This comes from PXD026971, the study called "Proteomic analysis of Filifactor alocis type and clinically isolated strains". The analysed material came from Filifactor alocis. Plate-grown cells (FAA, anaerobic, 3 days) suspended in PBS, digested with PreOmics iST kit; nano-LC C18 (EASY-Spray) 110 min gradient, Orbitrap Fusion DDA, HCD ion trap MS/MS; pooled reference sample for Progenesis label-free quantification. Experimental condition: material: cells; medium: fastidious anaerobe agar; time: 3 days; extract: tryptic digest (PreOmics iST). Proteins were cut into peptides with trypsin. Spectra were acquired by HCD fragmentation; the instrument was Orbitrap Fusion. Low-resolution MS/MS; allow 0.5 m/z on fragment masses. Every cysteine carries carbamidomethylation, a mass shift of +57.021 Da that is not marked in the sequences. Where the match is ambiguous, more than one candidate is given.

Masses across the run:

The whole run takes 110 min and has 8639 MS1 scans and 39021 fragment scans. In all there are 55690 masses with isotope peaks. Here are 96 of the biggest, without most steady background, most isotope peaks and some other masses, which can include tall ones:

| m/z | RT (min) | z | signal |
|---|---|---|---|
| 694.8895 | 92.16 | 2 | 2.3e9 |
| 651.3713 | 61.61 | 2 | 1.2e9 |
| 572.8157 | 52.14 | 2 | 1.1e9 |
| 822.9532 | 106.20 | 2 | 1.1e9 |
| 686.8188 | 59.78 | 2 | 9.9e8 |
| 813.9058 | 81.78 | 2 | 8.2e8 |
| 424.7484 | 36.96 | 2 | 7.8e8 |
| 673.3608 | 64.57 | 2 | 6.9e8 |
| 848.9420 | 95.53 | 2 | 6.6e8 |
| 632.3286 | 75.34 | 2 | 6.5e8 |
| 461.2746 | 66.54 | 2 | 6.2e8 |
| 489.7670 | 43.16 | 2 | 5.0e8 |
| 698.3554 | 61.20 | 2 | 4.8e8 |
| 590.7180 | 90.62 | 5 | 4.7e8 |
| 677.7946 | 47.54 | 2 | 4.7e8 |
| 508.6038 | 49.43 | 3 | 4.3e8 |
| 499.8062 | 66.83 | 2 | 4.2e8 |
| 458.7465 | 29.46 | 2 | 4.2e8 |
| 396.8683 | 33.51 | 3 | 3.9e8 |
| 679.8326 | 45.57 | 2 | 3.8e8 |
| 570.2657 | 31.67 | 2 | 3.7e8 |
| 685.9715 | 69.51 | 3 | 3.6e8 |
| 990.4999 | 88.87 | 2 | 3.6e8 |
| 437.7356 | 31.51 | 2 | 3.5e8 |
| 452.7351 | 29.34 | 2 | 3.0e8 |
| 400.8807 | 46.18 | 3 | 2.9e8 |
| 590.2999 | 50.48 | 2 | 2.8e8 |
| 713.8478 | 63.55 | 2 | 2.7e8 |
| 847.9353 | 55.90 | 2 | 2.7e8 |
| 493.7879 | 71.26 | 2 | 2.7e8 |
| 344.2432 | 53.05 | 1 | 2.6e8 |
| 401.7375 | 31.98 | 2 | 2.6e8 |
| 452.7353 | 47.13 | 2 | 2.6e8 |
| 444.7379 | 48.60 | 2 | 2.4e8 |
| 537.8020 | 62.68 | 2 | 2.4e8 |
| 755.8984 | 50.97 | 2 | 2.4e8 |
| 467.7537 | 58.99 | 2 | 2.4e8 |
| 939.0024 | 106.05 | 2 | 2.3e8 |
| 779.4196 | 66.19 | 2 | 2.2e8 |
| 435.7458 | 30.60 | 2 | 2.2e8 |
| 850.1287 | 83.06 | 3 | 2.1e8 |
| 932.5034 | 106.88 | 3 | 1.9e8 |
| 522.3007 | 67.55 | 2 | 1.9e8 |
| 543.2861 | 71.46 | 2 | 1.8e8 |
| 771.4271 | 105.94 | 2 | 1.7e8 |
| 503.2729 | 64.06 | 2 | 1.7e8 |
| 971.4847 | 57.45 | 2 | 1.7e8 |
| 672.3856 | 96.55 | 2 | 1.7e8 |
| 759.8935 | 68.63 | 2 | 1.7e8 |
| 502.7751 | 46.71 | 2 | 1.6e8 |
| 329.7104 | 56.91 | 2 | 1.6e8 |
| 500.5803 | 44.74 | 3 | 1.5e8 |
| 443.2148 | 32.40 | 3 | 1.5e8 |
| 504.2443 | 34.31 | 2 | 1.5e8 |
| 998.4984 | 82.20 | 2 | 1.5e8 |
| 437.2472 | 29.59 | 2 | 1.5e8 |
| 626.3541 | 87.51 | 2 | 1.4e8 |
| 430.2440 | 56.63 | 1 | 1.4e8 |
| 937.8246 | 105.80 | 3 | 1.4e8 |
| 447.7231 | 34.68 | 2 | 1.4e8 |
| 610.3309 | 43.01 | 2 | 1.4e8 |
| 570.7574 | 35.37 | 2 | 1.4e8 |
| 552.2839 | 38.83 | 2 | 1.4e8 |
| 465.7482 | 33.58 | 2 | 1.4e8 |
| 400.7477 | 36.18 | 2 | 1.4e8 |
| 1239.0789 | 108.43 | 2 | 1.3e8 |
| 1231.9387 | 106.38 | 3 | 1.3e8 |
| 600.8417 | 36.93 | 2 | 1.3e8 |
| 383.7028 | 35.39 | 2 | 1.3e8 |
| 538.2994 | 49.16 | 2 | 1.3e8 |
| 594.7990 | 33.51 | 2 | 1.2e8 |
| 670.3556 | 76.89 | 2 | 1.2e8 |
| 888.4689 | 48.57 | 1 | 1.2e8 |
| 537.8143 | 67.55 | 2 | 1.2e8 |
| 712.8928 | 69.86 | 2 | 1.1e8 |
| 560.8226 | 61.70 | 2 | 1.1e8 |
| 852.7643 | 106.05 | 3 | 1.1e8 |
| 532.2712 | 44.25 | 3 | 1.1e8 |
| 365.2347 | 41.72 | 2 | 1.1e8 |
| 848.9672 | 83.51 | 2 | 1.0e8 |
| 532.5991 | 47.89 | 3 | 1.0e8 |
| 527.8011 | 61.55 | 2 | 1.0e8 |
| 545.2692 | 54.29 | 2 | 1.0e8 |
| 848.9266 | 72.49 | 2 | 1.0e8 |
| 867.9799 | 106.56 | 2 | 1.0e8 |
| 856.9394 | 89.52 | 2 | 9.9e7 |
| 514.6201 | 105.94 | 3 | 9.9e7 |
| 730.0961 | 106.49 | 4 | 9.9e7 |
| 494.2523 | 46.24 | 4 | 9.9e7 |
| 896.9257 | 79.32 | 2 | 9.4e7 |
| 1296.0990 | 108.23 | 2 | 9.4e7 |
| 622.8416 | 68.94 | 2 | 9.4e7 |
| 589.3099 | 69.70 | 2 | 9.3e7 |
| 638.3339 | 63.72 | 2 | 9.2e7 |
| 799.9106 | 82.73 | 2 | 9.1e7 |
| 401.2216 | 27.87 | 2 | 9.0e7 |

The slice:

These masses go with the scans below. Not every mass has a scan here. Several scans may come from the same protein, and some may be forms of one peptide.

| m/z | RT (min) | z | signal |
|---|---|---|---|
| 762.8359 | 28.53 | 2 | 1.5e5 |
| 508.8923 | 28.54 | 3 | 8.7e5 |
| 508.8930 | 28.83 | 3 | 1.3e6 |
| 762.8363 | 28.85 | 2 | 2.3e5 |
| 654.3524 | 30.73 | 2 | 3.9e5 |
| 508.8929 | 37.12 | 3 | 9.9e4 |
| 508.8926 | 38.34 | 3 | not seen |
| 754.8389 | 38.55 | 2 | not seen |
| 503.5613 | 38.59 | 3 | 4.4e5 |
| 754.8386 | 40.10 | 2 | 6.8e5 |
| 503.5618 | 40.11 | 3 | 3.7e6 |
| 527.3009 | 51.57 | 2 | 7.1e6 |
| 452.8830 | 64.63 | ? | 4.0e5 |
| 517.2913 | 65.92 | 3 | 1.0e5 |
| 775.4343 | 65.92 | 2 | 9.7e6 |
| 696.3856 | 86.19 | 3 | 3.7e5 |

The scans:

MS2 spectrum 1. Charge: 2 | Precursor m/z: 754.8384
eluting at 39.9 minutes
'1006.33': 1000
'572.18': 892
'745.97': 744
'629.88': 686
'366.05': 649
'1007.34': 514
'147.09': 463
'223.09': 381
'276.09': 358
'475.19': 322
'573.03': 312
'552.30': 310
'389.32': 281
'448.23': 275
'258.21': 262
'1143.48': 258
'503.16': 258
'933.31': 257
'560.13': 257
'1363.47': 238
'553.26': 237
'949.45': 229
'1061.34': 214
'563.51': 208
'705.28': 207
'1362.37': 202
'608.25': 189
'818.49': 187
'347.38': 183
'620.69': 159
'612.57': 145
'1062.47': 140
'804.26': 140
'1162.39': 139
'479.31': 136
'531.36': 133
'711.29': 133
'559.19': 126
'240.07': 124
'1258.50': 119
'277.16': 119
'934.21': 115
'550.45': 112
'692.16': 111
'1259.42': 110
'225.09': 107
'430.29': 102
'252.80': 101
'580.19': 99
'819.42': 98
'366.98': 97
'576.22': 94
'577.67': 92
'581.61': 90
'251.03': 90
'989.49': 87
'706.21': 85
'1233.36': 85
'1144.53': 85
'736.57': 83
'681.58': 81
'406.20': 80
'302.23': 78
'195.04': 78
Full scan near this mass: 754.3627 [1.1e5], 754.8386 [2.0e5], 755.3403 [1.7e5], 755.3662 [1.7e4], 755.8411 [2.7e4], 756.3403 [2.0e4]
Candidates:
1) SYDHGMLEQTAEK	99%
Source protein: Small ribosomal subunit protein uS10 (rpsJ, D6GQ73)
Fragment assignments: 147.09 [y1]; 223.09 [a2]; 251.03 [b2]; 276.09 [y2]; 366.05 [b3]; 366.98 [b3 M+1]; 448.23 [y4]; 475.19 [y8 2+]; 503.16 [b4]; 531.36 [b9 2+]; 559.19 [y5-NH3]; 560.13 [b5]; 572.18 [y10 2+]; 576.22 [y5]; 629.88 [y11 2+]; 705.28 [y6]; 706.21 [y6 M+1]; 711.29 [y12 2+]; 745.97 [parent-H2O 2+]; 804.26 [b7]; 818.49 [y7]; 819.42 [y7 M+1]; 933.31 [b8]; 934.21 [b8 M+1]; 949.45 [y8]; 1006.33 [y9]; 1007.34 [y9 M+1]; 1061.34 [b9]; 1062.47 [b9 M+1]; 1143.48 [y10]; 1144.53 [y10 M+1]; 1162.39 [b10]; 1233.36 [b11]; 1258.50 [y11]; 1259.42 [y11 M+1]; 1362.37 [b12]

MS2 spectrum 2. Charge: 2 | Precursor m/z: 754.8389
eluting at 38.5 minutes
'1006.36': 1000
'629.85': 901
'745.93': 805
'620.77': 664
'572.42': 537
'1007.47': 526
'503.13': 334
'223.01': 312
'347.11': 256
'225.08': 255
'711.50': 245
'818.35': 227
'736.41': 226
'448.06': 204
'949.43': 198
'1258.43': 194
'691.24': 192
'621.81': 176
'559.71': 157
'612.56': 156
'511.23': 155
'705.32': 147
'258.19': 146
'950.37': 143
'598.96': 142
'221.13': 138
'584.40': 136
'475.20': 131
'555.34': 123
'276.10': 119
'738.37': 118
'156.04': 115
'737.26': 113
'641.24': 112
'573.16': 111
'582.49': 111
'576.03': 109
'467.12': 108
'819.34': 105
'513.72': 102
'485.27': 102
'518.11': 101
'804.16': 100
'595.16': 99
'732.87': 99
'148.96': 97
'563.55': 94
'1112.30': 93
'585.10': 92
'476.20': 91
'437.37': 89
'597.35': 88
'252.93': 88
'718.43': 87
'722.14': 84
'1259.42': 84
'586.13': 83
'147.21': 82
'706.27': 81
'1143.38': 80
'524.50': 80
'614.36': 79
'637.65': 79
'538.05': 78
The same precursor as scan 1. The peaks in common include that scan's y7, y8, y9, y10, y10 2+, y11, y11 2+ and y12 2+.
Candidates:
1) SYDHGMLEQTAEK	99%
Source protein: Small ribosomal subunit protein uS10 (rpsJ, D6GQ73)
Fragment assignments: 147.21 [y1]; 223.01 [a2]; 276.10 [y2]; 347.11 [y3]; 448.06 [y4]; 475.20 [a4 or y8 2+]; 503.13 [b4]; 572.42 [y10 2+]; 576.03 [y5]; 620.77 [y11-H2O 2+]; 629.85 [y11 2+]; 691.24 [b6]; 705.32 [y6]; 706.27 [y6 M+1]; 711.50 [y12 2+]; 745.93 [parent-H2O 2+]; 804.16 [b7]; 818.35 [y7]; 819.34 [y7 M+1]; 949.43 [y8]; 950.37 [y8 M+1]; 1006.36 [y9]; 1007.47 [y9 M+1]; 1143.38 [y10]; 1258.43 [y11]; 1259.42 [y11 M+1]

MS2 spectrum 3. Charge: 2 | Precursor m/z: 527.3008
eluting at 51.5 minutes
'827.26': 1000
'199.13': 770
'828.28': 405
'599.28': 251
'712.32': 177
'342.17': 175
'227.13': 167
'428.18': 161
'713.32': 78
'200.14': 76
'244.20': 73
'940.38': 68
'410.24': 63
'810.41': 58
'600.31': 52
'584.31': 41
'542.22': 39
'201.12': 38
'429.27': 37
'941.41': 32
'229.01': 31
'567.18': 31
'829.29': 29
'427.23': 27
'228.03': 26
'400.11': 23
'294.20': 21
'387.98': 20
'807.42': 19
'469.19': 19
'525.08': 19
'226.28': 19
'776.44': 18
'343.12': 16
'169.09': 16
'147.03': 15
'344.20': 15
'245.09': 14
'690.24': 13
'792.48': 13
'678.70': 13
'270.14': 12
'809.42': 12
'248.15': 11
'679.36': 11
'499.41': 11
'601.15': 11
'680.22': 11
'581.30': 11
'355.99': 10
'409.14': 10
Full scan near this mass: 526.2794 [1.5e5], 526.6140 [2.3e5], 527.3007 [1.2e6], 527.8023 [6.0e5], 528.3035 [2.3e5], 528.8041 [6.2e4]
Candidates:
1) LIDIGNPSPK	99%
Source protein: Small ribosomal subunit protein uS10 (rpsJ, D6GQ73)
Fragment assignments: 199.13 [a2]; 227.13 [b2]; 244.20 [y2]; 342.17 [b3]; 410.24 [y4-H2O]; 427.23 [a4]; 428.18 [y4]; 429.27 [y4 M+1]; 542.22 [y5]; 599.28 [y6]; 600.31 [y6 M+1]; 712.32 [y7]; 713.32 [y7 M+1]; 810.41 [b8]; 827.26 [y8]; 828.28 [y8 M+1]; 940.38 [y9]; 941.41 [y9 M+1]

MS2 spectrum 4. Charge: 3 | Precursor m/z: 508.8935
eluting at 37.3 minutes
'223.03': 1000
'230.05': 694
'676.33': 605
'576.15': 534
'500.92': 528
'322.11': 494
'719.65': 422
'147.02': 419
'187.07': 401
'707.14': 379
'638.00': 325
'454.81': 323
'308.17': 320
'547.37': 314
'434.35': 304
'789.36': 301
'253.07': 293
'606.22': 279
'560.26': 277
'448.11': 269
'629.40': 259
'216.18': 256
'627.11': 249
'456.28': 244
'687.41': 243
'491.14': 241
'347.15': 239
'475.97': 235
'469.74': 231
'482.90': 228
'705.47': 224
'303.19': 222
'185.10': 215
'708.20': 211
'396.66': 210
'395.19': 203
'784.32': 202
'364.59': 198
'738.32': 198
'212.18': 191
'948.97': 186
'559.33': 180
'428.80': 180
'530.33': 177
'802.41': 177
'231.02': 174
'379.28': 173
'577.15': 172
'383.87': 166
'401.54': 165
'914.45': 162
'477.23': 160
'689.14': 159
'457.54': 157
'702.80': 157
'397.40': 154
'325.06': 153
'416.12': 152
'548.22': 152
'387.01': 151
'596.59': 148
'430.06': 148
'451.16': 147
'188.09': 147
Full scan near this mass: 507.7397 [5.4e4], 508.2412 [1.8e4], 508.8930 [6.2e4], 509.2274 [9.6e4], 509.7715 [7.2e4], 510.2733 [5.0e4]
Relative to scan 2, this peptide measures about 16.00 Da heavier. The peaks in common include scan 2's y1, y3, y4 and y5. Moved by the same mass, divided by the ion's charge: that scan's b6 to 707.14, y11 2+ to 638.00, y12 2+ to 719.65.
Candidates:
1) SYDHGM(+15.99)LEQTAEK	99%
Source protein: Small ribosomal subunit protein uS10 (rpsJ, D6GQ73)
Fragment assignments: 147.02 [y1]; 223.03 [a2]; 347.15 [y3]; 448.11 [y4]; 560.26 [b5]; 576.15 [y5]; 577.15 [y5 M+1]; 638.00 [y11 2+]; 689.14 [b6-H2O]; 707.14 [b6]; 708.20 [b6 M+1]; 719.65 [y12 2+]

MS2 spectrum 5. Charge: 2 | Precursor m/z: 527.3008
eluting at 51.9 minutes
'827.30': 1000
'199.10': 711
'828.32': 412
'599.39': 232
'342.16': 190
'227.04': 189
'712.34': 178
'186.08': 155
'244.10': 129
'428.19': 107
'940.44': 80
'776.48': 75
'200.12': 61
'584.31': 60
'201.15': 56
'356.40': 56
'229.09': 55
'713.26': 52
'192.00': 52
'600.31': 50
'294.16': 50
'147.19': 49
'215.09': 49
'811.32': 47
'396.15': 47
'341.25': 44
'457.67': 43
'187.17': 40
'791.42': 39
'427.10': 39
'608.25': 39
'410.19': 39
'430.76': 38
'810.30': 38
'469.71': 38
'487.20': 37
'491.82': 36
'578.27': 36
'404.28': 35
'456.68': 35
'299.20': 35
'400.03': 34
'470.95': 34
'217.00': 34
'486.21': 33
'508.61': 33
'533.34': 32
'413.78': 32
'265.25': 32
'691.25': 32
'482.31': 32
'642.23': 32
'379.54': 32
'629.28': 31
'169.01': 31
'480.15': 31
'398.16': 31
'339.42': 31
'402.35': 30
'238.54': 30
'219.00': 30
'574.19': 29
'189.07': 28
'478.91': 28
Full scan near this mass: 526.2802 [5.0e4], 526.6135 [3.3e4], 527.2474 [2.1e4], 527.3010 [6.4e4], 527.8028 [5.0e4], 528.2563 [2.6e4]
The same precursor as scan 3 and at about the same time. The peaks in common include that scan's b3, y2, y4, y6, y7, y8 and y9.
Candidates:
1) LIDIGNPSPK	99%
Source protein: Small ribosomal subunit protein uS10 (rpsJ, D6GQ73)
Fragment assignments: 147.19 [y1]; 199.10 [a2]; 227.04 [b2 or y2-NH3]; 244.10 [y2]; 342.16 [b3]; 410.19 [y4-H2O]; 428.19 [y4]; 599.39 [y6]; 600.31 [y6 M+1]; 608.25 [b6-H2O]; 712.34 [y7]; 713.26 [y7 M+1]; 827.30 [y8]; 828.32 [y8 M+1]; 940.44 [y9]

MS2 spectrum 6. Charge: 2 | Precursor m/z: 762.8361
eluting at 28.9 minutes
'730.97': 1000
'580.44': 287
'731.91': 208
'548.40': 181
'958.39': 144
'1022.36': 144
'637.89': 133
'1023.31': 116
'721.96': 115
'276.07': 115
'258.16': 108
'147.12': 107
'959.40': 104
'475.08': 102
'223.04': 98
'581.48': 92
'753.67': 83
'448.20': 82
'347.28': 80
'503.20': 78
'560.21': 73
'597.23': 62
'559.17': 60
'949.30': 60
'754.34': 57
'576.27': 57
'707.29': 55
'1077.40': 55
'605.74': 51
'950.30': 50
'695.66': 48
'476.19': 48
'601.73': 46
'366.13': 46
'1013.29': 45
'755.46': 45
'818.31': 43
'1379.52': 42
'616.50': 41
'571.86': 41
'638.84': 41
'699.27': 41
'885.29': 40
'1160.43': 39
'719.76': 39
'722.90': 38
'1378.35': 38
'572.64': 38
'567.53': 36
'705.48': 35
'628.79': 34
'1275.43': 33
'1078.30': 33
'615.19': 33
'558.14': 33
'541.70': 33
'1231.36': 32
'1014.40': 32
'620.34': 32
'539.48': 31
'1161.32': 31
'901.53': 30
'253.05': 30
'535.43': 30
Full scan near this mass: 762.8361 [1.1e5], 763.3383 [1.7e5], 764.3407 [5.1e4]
Same neutral mass as scan 4, at another charge, but 8 min earlier. Recurring here: scan 4's b5, b6, y1, y3, y4, y5 and y11 2+.
Candidates:
1) SYDHGM(+15.99)LEQTAEK	99%
Source protein: Small ribosomal subunit protein uS10 (rpsJ, D6GQ73)
Fragment assignments: 147.12 [y1]; 223.04 [a2]; 258.16 [y2-H2O]; 276.07 [y2]; 347.28 [y3]; 366.13 [b3]; 448.20 [y4]; 475.08 [a4 or b8 2+]; 503.20 [b4]; 559.17 [y5-NH3]; 560.21 [b5]; 576.27 [y5]; 580.44 [y10 2+]; 637.89 [y11 2+]; 707.29 [b6]; 753.67 [parent-H2O 2+]; 818.31 [y7]; 949.30 [b8]; 1022.36 [y9]; 1023.31 [y9 M+1]; 1077.40 [b9]; 1078.30 [b9 M+1]; 1160.43 [b10-H2O]; 1161.32 [b10-H2O M+1]

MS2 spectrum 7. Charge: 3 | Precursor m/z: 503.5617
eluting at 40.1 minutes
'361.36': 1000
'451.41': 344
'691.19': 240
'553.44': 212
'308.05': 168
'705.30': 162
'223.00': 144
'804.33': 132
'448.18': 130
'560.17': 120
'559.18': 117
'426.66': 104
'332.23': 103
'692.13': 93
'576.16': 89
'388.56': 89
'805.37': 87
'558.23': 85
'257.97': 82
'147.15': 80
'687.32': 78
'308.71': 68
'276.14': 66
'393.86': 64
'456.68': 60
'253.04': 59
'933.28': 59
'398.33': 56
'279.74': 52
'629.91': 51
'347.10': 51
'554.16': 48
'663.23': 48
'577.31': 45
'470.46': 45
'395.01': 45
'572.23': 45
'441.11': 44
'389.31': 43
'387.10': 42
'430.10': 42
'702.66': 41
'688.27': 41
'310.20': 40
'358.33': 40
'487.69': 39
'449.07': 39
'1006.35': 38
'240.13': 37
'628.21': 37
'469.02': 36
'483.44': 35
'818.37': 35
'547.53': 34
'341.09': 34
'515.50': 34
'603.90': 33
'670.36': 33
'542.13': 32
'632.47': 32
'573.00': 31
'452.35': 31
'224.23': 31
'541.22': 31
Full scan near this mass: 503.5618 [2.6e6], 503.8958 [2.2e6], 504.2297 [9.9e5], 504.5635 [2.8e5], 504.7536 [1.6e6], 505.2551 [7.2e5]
Same neutral mass as scan 2, at another charge, but 2 min later. The peaks in common include that scan's y2, y3, y4, y5, y6, y7, y10 2+ and y11 2+.
Candidates:
1) SYDHGMLEQTAEK	99%
Source protein: Small ribosomal subunit protein uS10 (rpsJ, D6GQ73)
Fragment assignments: 147.15 [y1]; 223.00 [a2]; 276.14 [y2]; 347.10 [y3]; 448.18 [y4]; 449.07 [y4 M+1]; 542.13 [b5-H2O]; 558.23 [y5-H2O]; 559.18 [y5-NH3]; 560.17 [b5]; 572.23 [y10 2+]; 576.16 [y5]; 577.31 [y5 M+1]; 629.91 [y11 2+]; 687.32 [y6-H2O]; 691.19 [b6]; 692.13 [b6 M+1]; 705.30 [y6]; 804.33 [b7]; 805.37 [b7 M+1]; 818.37 [y7]; 933.28 [b8]

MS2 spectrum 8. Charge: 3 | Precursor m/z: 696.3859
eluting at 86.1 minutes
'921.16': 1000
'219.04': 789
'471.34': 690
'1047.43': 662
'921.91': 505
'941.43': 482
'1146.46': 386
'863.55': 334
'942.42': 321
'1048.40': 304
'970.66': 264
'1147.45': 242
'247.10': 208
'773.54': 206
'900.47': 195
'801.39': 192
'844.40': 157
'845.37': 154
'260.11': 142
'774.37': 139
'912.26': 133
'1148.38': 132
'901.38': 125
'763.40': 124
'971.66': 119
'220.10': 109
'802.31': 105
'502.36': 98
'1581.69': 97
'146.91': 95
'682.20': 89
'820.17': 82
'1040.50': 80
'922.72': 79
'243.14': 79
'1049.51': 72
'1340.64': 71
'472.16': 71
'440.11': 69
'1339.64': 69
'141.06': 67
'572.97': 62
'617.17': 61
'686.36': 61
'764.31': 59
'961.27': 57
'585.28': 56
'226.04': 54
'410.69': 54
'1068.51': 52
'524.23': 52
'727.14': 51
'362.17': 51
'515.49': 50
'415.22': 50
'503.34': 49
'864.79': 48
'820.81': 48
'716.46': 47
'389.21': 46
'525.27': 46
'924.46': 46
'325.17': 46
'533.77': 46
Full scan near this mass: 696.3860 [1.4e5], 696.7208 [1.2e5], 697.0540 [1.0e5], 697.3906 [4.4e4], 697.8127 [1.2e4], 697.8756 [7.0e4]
Candidates:
1) FVDSLTRLDVPAGVDIEIK	99%
Source protein: Small ribosomal subunit protein uS10 (rpsJ, D6GQ73)
Fragment assignments: 146.91 [y1]; 219.04 [a2]; 243.14 [y2-NH3]; 247.10 [b2]; 260.11 [y2]; 362.17 [b3]; 389.21 [y3]; 471.34 [y9 2+]; 502.36 [y4]; 524.23 [b9 2+]; 617.17 [y5]; 686.36 [b13 2+]; 716.46 [y6]; 763.40 [y14 2+]; 773.54 [y7]; 801.39 [b7-H2O]; 820.17 [y15 2+]; 844.40 [y8]; 863.55 [y16 2+]; 921.16 [y17 2+]; 924.46 [y9-NH3]; 941.43 [y9]; 942.42 [y9 M+1]; 970.66 [y18 2+]; 1040.50 [y10]; 1047.43 [b9]; 1048.40 [b9 M+1]; 1146.46 [b10]; 1147.45 [b10 M+1]

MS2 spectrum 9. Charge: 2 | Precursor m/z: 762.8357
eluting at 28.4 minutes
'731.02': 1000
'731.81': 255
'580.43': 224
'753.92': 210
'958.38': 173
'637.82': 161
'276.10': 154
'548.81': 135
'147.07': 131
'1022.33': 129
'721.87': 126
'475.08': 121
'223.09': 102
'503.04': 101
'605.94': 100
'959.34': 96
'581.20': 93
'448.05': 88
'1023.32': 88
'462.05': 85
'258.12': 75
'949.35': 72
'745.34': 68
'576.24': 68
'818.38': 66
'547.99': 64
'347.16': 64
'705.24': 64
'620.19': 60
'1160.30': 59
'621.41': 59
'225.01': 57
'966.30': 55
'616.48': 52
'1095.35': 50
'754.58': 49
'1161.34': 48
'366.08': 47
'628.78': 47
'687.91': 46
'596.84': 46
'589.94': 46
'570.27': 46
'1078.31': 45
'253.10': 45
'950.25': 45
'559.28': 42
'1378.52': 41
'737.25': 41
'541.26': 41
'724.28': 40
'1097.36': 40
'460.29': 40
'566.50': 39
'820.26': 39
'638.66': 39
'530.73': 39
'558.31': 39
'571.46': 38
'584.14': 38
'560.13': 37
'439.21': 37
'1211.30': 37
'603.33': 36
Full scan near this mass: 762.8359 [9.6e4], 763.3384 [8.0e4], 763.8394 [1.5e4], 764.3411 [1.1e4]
The same precursor as scan 6 and at about the same time. Shared peaks include scan 6's y2, y3, y4, y5, y7, y9, y10 2+ and y11 2+.
Candidates:
1) SYDHGM(+15.99)LEQTAEK	99%
Source protein: Small ribosomal subunit protein uS10 (rpsJ, D6GQ73)
Fragment assignments: 147.07 [y1]; 223.09 [a2]; 258.12 [y2-H2O]; 276.10 [y2]; 347.16 [y3]; 366.08 [b3]; 448.05 [y4]; 475.08 [a4 or b8 2+]; 503.04 [b4]; 558.31 [y5-H2O]; 559.28 [y5-NH3]; 560.13 [b5]; 576.24 [y5]; 580.43 [y10 2+]; 637.82 [y11 2+]; 705.24 [y6]; 753.92 [parent-H2O 2+]; 818.38 [y7]; 820.26 [b7]; 949.35 [b8]; 950.25 [b8 M+1]; 1022.33 [y9]; 1023.32 [y9 M+1]; 1378.52 [b12]

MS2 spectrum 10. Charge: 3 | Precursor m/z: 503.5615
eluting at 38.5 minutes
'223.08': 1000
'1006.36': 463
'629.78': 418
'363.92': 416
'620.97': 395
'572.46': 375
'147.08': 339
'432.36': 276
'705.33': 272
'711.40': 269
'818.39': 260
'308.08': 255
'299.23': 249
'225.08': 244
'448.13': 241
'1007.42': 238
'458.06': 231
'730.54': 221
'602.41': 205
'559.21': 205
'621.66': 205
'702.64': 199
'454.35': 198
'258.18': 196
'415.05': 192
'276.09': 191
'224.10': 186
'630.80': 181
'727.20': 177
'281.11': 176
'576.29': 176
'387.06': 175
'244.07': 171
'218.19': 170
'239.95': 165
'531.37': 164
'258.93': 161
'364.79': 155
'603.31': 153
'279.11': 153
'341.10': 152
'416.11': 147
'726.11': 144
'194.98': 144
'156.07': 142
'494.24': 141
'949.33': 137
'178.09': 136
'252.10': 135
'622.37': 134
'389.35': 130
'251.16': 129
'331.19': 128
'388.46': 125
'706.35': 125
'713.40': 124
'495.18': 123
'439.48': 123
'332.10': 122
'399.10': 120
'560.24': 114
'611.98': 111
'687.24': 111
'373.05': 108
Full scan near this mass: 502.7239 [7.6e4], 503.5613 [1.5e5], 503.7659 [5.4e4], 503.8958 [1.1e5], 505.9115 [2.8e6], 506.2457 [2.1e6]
Same neutral mass as scan 1, in a different charge state. Shared peaks include scan 1's y4, y5, y6, y7, y9, y10 2+, y11 2+ and y12 2+.
Candidates:
1) SYDHGMLEQTAEK	99%
Source protein: Small ribosomal subunit protein uS10 (rpsJ, D6GQ73)
Fragment assignments: 147.08 [y1]; 223.08 [a2]; 251.16 [b2]; 252.10 [b4 2+]; 276.09 [y2]; 448.13 [y4]; 531.37 [b9 2+]; 559.21 [y5-NH3]; 572.46 [y10 2+]; 576.29 [y5]; 620.97 [y11-H2O 2+]; 629.78 [y11 2+]; 705.33 [y6]; 706.35 [y6 M+1]; 711.40 [y12 2+]; 818.39 [y7]; 1006.36 [y9]; 1007.42 [y9 M+1]

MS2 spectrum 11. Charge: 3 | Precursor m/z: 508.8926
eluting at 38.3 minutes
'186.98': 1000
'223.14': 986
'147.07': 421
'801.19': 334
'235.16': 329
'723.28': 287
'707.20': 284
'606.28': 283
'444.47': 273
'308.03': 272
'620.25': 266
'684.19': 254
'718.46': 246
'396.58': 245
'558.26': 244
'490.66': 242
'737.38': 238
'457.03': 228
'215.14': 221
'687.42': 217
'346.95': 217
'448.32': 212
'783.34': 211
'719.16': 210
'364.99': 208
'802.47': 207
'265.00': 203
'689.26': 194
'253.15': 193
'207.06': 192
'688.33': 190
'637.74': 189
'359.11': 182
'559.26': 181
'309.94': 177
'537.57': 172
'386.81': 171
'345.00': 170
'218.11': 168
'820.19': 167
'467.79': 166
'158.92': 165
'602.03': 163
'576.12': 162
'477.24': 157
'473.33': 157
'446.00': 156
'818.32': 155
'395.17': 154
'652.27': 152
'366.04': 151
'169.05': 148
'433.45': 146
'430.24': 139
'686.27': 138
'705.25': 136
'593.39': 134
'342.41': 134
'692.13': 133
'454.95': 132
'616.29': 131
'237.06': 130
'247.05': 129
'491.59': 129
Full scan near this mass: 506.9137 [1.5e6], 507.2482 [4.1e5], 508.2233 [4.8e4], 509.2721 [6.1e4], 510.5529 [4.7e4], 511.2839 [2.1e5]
The same neutral mass as scan 9, in a different charge state, but 10 min later. Recurring here: that scan's b7, y1, y4, y5, y6, y7 and y11 2+.
Candidates:
1) SYDHGM(+15.99)LEQTAEK	99%
Source protein: Small ribosomal subunit protein uS10 (rpsJ, D6GQ73)
Fragment assignments: 147.07 [y1]; 223.14 [a2]; 430.24 [y4-H2O]; 448.32 [y4]; 558.26 [y5-H2O]; 576.12 [y5]; 637.74 [y11 2+]; 705.25 [y6]; 707.20 [b6]; 818.32 [y7]; 820.19 [b7]

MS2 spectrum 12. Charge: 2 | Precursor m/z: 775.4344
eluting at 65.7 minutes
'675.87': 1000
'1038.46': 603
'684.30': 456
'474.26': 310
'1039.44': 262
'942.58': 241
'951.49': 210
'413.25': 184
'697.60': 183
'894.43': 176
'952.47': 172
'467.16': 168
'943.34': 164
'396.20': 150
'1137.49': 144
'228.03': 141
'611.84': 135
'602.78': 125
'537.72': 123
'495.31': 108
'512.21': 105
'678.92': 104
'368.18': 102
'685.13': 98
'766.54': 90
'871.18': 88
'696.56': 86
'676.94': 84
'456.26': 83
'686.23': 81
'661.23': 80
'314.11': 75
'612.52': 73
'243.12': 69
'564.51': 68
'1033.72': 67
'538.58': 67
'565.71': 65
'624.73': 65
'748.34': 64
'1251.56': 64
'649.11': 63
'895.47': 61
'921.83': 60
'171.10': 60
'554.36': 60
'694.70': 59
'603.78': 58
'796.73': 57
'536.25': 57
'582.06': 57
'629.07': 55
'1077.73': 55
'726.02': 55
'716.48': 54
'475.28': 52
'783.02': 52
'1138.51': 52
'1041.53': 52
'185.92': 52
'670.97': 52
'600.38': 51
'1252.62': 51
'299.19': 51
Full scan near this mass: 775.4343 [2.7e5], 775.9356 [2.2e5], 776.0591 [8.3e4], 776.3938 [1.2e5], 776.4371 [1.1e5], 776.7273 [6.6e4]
Candidates:
1) VAGANVSGPIPLPTEK	99%
Source protein: Small ribosomal subunit protein uS10 (rpsJ, D6GQ73)
Fragment assignments: 171.10 [b2]; 228.03 [b3]; 299.19 [b4]; 396.20 [b5-NH3]; 413.25 [b5]; 456.26 [y4-H2O]; 467.16 [y9-H2O 2+]; 474.26 [y4]; 475.28 [y4 M+1]; 495.31 [b6-NH3]; 512.21 [b6]; 684.30 [y6]; 685.13 [y6 M+1]; 726.02 [y15 2+]; 766.54 [parent-H2O 2+]; 894.43 [y8]; 895.47 [y8 M+1]; 951.49 [y9]; 1038.46 [y10]; 1039.44 [y10 M+1]; 1137.49 [y11]; 1138.51 [y11 M+1]; 1251.56 [y12]; 1252.62 [y12 M+1]

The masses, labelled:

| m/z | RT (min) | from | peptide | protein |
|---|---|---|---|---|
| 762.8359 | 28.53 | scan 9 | SYDHGM(+15.99)LEQTAEK | rpsJ |
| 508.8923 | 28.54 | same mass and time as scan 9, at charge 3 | SYDHGM(+15.99)LEQTAEK | rpsJ |
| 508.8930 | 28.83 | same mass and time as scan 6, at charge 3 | SYDHGM(+15.99)LEQTAEK | rpsJ |
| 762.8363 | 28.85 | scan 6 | SYDHGM(+15.99)LEQTAEK | rpsJ |
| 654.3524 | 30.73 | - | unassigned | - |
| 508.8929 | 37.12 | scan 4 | SYDHGM(+15.99)LEQTAEK | rpsJ |
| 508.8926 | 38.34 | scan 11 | SYDHGM(+15.99)LEQTAEK | rpsJ |
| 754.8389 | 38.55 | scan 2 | SYDHGMLEQTAEK | rpsJ |
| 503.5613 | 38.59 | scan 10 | SYDHGMLEQTAEK | rpsJ |
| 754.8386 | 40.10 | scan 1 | SYDHGMLEQTAEK | rpsJ |
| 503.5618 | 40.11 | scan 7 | SYDHGMLEQTAEK | rpsJ |
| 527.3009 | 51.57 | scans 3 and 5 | LIDIGNPSPK | rpsJ |
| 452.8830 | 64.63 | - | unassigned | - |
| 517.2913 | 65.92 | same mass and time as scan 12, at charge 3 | VAGANVSGPIPLPTEK | rpsJ |
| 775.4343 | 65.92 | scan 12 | VAGANVSGPIPLPTEK | rpsJ |
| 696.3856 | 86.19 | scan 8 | FVDSLTRLDVPAGVDIEIK | rpsJ |

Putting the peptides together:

- Scans 1, 2, 3, 4, 5, 6, 7, 8, 9, 10, 11 and 12: 4 peptides of Small ribosomal subunit protein uS10 (rpsJ, D6GQ73). These scans cover residues 13-25, 32-47 and 74-102 of its 103 residues.